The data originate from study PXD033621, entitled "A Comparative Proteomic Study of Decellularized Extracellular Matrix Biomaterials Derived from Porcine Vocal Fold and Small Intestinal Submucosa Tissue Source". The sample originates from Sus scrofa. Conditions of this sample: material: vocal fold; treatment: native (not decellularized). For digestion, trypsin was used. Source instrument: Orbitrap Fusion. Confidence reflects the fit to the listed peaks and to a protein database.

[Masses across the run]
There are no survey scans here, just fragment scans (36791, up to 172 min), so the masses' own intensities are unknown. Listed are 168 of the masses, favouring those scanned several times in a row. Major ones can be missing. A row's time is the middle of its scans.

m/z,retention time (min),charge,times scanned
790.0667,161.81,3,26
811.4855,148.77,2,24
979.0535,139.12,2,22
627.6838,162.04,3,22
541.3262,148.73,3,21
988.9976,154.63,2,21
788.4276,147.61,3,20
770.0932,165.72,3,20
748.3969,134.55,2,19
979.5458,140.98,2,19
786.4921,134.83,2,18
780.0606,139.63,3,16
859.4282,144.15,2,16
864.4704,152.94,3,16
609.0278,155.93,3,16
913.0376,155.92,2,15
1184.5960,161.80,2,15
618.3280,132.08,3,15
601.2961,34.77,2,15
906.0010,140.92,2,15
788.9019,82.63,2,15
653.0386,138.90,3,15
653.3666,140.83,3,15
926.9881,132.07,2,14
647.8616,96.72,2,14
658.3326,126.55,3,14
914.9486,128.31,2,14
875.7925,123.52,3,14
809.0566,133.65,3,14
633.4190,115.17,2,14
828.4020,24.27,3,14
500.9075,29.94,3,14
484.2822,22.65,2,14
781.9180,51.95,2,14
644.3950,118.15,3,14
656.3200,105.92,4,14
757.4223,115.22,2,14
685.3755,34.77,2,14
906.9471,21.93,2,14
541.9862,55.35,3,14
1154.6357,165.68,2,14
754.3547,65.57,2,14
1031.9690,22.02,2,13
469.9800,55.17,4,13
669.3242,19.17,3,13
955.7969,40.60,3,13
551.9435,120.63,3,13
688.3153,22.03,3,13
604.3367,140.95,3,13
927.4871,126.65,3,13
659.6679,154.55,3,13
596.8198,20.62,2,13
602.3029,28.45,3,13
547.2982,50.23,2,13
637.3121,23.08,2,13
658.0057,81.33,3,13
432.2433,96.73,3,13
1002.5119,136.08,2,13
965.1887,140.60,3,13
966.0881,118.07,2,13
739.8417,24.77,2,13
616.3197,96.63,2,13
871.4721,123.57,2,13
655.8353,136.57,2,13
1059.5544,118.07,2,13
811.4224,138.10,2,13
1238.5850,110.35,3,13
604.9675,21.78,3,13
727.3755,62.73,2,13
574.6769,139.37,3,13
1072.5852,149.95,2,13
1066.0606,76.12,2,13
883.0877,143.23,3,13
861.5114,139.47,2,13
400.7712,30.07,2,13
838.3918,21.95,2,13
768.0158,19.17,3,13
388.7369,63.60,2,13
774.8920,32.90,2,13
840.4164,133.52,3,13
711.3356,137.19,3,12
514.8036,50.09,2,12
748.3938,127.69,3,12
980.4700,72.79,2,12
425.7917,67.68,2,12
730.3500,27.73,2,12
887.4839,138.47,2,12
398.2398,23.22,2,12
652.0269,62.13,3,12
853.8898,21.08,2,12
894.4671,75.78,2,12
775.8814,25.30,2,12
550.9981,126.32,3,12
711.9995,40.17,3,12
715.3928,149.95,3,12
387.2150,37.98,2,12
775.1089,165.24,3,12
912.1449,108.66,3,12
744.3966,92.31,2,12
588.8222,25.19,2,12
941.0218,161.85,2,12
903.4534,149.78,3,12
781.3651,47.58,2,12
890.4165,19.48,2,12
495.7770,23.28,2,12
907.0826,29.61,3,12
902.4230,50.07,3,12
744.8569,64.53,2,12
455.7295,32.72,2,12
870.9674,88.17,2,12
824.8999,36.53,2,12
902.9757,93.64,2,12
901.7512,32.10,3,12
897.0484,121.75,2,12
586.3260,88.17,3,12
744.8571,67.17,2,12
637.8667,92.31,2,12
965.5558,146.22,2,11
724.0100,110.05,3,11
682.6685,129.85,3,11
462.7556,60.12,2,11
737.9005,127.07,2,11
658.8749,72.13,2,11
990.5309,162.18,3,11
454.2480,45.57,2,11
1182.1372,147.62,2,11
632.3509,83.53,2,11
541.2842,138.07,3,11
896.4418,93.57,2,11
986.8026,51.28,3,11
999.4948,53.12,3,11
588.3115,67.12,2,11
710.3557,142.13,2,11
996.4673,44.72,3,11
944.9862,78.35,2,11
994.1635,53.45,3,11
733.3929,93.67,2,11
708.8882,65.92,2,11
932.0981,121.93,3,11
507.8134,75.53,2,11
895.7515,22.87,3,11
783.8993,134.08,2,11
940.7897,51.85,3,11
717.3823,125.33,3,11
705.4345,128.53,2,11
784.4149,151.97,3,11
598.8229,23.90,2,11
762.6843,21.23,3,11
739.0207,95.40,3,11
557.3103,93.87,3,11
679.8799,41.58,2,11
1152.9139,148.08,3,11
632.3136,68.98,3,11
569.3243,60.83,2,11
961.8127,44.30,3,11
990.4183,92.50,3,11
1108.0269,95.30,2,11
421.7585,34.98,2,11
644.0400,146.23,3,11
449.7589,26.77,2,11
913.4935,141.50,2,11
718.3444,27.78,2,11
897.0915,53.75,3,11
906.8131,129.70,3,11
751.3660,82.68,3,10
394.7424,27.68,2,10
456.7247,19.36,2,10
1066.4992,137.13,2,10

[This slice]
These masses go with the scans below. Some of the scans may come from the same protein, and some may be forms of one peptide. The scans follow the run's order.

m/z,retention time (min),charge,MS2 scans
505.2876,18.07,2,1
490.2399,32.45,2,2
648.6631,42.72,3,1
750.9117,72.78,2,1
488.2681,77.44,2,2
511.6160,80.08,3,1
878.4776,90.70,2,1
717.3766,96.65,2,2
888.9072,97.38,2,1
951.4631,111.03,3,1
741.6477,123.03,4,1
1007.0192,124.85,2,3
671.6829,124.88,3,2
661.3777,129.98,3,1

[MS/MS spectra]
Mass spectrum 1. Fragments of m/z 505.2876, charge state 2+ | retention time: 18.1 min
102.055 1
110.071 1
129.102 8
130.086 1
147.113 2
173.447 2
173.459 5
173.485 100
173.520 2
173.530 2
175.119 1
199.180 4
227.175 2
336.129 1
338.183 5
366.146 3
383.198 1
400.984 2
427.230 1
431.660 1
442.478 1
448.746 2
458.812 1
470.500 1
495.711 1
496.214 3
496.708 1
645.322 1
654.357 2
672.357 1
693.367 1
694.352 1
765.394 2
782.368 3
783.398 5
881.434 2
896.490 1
Rank 1: ILEAHVEAK [90%]
From: Tripartite motif-containing protein 72 (MG53, A0A1W6R2B4)
Peak annotations:
  147.113 y1
  654.357 y6
  783.398 y7
  896.490 y8
  448.746 y8 2+
  227.175 b2
  129.102 y1-H2O
  130.086 y1-NH3
  765.394 y7-H2O
  383.198 y7-H2O 2+
  199.180 a2
  102.055 imm E
  110.071 imm H

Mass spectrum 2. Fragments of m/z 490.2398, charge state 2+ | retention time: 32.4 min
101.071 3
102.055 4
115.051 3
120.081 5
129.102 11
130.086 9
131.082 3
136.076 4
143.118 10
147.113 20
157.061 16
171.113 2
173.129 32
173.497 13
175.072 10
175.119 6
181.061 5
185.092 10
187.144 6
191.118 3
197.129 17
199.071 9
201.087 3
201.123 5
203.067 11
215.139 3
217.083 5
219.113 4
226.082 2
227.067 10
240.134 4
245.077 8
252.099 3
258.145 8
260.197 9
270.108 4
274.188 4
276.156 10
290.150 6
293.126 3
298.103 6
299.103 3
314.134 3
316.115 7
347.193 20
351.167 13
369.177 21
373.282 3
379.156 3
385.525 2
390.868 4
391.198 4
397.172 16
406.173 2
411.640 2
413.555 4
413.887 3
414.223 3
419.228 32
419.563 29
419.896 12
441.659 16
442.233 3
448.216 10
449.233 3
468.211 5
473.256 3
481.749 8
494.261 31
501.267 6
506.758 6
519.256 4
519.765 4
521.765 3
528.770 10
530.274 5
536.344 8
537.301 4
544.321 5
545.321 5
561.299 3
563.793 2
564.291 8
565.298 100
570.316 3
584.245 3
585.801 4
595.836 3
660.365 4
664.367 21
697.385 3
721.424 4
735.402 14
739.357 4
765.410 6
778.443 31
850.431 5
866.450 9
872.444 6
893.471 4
Rank 1: EDAVAFAEK [99%]
From: NADH dehydrogenase [ubiquinone] iron-sulfur protein 4, mitochondrial (G8IFA6)
Peak annotations:
  147.113 y1
  276.156 y2
  347.193 y3
  494.261 y4
  565.298 y5
  664.367 y6
  735.402 y7
  850.431 y8
  245.077 b2
  316.115 b3
  129.102 y1-H2O
  130.086 y1-NH3
  258.145 y2-H2O
  227.067 b2-H2O
  298.103 b3-H2O
  397.172 b4-H2O
  468.211 b5-H2O
  102.055 a1
  217.083 a2
  290.150 int(AFA)
  120.081 imm F
Likely co-fragmented peptide: SDGGQYILK, 2+, precursor 490.76. Ions: b2 203.067, y2 260.197, y3 373.282, y4 536.344, y6 721.424, y7 778.443, y8 893.471

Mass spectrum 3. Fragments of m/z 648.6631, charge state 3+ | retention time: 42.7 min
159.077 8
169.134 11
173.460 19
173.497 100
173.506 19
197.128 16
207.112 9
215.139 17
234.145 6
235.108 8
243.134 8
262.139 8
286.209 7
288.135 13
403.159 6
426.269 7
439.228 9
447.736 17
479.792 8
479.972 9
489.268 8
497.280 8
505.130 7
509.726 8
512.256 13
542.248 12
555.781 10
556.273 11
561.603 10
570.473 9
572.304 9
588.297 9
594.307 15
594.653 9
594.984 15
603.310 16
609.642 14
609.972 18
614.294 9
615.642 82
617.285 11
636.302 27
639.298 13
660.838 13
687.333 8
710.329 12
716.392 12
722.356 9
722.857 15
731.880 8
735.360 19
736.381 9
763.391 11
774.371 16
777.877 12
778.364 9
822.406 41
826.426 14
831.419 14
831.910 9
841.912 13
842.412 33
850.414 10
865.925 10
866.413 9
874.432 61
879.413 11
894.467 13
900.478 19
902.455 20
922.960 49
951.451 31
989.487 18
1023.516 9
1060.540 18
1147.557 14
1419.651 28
Rank 1: VPSIKPNAGEESVM(+15.99)NLDK [99%]
From: Succinate dehydrogenase [ubiquinone] flavoprotein subunit, mitochondrial (SDHA, Q0QF01)
Peak annotations:
  262.139 y2
  489.268 y4
  636.302 y5
  735.360 y6
  822.406 y7
  951.451 y8
  1419.651 y13
  710.329 y13 2+
  774.371 y14 2+
  874.432 y16 2+
  922.960 y17 2+
  615.642 y17 3+
  197.128 b2
  497.280 b10 2+
  841.912 b16 2+
  572.304 y5-CH4SO
  865.925 y16-NH3 2+
  169.134 a2
  426.269 int(PSIK)

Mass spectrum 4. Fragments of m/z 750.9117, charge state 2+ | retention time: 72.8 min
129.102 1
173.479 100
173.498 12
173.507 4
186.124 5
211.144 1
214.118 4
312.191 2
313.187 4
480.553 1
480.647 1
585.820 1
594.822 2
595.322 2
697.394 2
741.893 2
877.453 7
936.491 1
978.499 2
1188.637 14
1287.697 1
Rank 1: NVVPLTPFTTQQR [90%]
From: MYB binding protein 1a (MYBBP1A, A0A286ZYY8)
Peak annotations:
  877.453 y7
  978.499 y8
  1188.637 y10
  594.822 y10 2+
  1287.697 y11
  214.118 b2
  313.187 b3
  585.820 y10-H2O 2+
  186.124 a2
  312.191 int(PLT)
  595.322 y10 2+ 13C

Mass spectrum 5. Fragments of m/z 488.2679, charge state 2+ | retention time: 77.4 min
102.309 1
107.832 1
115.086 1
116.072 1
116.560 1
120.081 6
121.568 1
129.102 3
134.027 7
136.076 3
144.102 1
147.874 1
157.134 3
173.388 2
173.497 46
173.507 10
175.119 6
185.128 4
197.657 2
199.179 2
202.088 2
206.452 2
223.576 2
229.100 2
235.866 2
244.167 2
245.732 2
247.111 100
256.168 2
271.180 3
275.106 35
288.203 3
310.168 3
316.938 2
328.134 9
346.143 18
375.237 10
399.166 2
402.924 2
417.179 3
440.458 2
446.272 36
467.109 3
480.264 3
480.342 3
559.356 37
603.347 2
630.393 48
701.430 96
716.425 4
Rank 1: C(+58.01)LAALASLR [99%]
From: Interleukin enhancer binding factor 3 (ILF3, A0A8D1N1Q8)
Peak annotations:
  175.119 y1
  288.203 y2
  375.237 y3
  446.272 y4
  559.356 y5
  630.393 y6
  701.430 y7
  275.106 b2
  346.143 b3
  417.179 b4
  271.180 y2-NH3
  328.134 b3-H2O
  399.166 b4-H2O
  134.027 a1
  247.111 a2
  157.134 int(LA-CO)
  185.128 int(LA)

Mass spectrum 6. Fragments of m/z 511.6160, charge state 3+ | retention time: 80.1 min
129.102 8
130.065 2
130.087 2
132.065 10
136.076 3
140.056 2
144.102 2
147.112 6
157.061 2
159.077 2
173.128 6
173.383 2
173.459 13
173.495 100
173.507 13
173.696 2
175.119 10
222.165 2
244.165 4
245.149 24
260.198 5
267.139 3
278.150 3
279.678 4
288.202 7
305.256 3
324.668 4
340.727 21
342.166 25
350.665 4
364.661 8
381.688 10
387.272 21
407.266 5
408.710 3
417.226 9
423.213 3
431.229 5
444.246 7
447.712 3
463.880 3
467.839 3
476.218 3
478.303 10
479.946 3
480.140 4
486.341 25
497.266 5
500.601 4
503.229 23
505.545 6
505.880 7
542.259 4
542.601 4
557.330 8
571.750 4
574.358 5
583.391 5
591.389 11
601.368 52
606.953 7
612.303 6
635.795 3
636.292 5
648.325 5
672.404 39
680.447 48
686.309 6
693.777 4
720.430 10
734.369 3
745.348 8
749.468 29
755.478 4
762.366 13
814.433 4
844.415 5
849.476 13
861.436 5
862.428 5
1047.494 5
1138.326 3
Rank 1: NPIHWNVADVVIR [99%]
From: Dolichyl-diphosphooligosaccharide--protein glycosyltransferase subunit 2 (RPN2, Q9GL01)
Peak annotations:
  175.119 y1
  288.202 y2
  387.272 y3
  486.341 y4
  601.368 y5
  672.404 y6
  648.325 b5
  324.668 b5 2+
  762.366 b6
  381.688 b6 2+
  861.436 b7
  1047.494 b9
  745.348 b6-NH3
  844.415 b7-NH3
  734.369 a6
Likely co-fragmented peptide: KVESLQEEIAFLK, 3+, precursor 511.96. Ions: y1 147.112, y2 260.198, y3 407.266, b4 444.246, y4 478.303, b5 557.330, y5 591.389, y6 720.430, b7 814.433, y7 849.476

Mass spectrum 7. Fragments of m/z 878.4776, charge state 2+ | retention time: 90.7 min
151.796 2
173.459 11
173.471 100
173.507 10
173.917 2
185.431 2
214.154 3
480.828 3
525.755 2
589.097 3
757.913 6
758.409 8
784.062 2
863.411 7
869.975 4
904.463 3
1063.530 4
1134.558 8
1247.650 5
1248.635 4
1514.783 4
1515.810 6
Rank 1: QLPGIIASIGDTNSEIK [90%]
From: Histamine N-methyltransferase (HNMT, A0A4X1SZX3)
Peak annotations:
  863.411 y8
  1063.530 y10
  1134.558 y11
  1247.650 y12
  1514.783 y15
  757.913 y15 2+
  214.154 a2
  869.975 parent-NH3 2+
  758.409 y15 2+ 13C

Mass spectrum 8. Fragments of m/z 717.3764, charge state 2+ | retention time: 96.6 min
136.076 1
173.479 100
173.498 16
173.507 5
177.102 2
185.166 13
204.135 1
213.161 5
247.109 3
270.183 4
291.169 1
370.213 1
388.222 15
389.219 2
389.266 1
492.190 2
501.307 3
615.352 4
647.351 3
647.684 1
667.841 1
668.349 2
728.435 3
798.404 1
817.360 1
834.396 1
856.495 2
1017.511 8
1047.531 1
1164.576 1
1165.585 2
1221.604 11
Rank 1: VLGFC(+58.01)QLNLPSGK [99%]
From: Sodium/potassium-transporting ATPase subunit alpha-2 (ATP1A2, D2WKD8)
Peak annotations:
  204.135 y2
  291.169 y3
  388.222 y4
  501.307 y5
  615.352 y6
  728.435 y7
  856.495 y8
  1017.511 y9
  1164.576 y10
  1221.604 y11
  667.841 y12 2+
  213.161 b2
  270.183 b3
  370.213 y4-H2O
  185.166 a2
  668.349 y12 2+ 13C
  1165.585 y10 13C

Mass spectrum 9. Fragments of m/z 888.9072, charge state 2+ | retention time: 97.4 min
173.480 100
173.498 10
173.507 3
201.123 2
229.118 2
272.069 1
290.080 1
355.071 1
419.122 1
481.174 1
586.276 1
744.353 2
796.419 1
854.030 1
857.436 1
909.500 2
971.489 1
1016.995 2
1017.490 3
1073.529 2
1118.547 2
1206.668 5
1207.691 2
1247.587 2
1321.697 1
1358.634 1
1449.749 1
Rank 1: ANDTQEFNLSAYFEK [90%]
From: Dual specificity protein phosphatase (DUSP3, A0A4X1TQI1)
Peak annotations:
  744.353 y6
  857.436 y7
  1118.547 y9
  1247.587 y10

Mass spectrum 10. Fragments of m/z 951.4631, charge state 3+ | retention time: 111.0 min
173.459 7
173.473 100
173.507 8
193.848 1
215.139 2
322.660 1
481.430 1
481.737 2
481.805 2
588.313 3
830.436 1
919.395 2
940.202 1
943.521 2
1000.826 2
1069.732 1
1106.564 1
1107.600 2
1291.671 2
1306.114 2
Rank 1: EIPLDKEM(+15.99)QDAFQNAYLELGGLGER [60%]; alternatively anything else [40%]
From: Sodium/potassium-transporting ATPase subunit alpha-2 (ATP1A2, D2WKD8), if the peptide is right
Peak annotations:
  588.313 y6
  830.436 y8
  943.521 y9
  1106.564 y10
  1291.671 y12
  215.139 a2

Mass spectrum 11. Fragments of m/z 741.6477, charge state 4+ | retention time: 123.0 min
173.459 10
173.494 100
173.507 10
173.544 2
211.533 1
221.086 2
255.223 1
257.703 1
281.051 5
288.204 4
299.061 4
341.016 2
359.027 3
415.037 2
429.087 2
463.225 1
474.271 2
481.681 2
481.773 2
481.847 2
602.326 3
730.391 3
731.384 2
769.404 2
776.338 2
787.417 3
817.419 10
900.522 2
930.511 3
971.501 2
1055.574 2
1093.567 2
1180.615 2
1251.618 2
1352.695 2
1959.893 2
Rank 1: LSKEETVLATVQALQTASYLSQQADLR [90%]
From: Dolichyl-diphosphooligosaccharide--protein glycosyltransferase subunit 2 (RPN2, Q9GL01)
Peak annotations:
  288.204 y2
  474.271 y4
  602.326 y5
  730.391 y6
  817.419 y7
  930.511 y8
  1093.567 y9
  1180.615 y10
  1251.618 y11
  1352.695 y12
  787.417 b7
  900.522 b8
  769.404 b7-H2O
  1055.574 b10-NH3

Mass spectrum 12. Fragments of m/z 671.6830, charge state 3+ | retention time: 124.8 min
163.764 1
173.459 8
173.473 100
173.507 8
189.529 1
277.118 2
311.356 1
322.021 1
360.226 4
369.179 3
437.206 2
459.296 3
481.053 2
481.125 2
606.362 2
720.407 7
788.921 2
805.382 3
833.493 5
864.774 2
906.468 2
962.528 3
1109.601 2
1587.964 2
Rank 1: TSFTPVGDVFELNFVNVK [99%]
From: Dolichyl-diphosphooligosaccharide--protein glycosyltransferase subunit 2 (RPN2, Q9GL01)
Peak annotations:
  360.226 y3
  459.296 y4
  606.362 y5
  720.407 y6
  833.493 y7
  962.528 y8
  1109.601 y9
  788.921 y14 2+
  437.206 b4
  805.382 b8

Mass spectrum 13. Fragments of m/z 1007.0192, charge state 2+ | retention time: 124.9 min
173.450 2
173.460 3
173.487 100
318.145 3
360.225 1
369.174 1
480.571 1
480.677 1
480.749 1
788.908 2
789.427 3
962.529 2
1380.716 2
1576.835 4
Rank 1: TSFTPVGDVFELNFVNVK [60%]; alternatively anything else [40%]
From: Dolichyl-diphosphooligosaccharide--protein glycosyltransferase subunit 2 (RPN2, Q9GL01), if the peptide is right
Peak annotations:
  360.225 y3
  962.529 y8
  1380.716 y12
  1576.835 y14
  318.145 b3-H2O

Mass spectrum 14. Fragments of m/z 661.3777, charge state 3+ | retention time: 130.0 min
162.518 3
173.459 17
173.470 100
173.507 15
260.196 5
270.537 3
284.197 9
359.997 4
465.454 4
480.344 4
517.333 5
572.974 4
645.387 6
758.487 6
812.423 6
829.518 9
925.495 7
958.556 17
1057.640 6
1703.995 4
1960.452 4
Rank 1: GLLVDQDALVEALQTGVIK [99%]
From: Glyoxylate reductase/hydroxypyruvate reductase (LOC100157017, A0A8D0IXD5)
Peak annotations:
  260.196 y2
  517.333 y5
  645.387 y6
  758.487 y7
  829.518 y8
  958.556 y9
  1057.640 y10
  284.197 b3
  812.423 b8
  925.495 b9

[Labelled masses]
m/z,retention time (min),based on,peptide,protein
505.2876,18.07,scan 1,ILEAHVEAK,MG53
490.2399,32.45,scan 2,EDAVAFAEK,"NADH dehydrogenase [ubiquinone] iron-sulfur protein 4, mitochondrial (G8IFA6)"
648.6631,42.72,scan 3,VPSIKPNAGEESVM(+15.99)NLDK,SDHA
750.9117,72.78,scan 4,NVVPLTPFTTQQR,MYBBP1A
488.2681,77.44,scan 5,C(+58.01)LAALASLR,ILF3
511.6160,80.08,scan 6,NPIHWNVADVVIR,RPN2
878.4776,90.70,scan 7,QLPGIIASIGDTNSEIK,HNMT
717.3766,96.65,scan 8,VLGFC(+58.01)QLNLPSGK,ATP1A2
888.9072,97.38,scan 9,ANDTQEFNLSAYFEK,DUSP3
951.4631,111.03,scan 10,EIPLDKEM(+15.99)QDAFQNAYLELGGLGER (uncertain),"ATP1A2, if the peptide is right"
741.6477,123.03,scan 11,LSKEETVLATVQALQTASYLSQQADLR,RPN2
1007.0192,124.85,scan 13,TSFTPVGDVFELNFVNVK (uncertain),"RPN2, if the peptide is right"
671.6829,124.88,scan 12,TSFTPVGDVFELNFVNVK,RPN2
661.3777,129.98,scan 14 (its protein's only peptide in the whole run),GLLVDQDALVEALQTGVIK,Glyoxylate reductase/hydroxypyruvate reductase (A0A8D0IXD5) (rests on one peptide)

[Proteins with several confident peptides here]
- Scans 6, 11 and 12: 3 peptides of Dolichyl-diphosphooligosaccharide--protein glycosyltransferase subunit 2 (RPN2, Q9GL01). These scans cover residues 152-178, 324-341 and 493-505 of its 629 residues. Scan 13 may belong here too.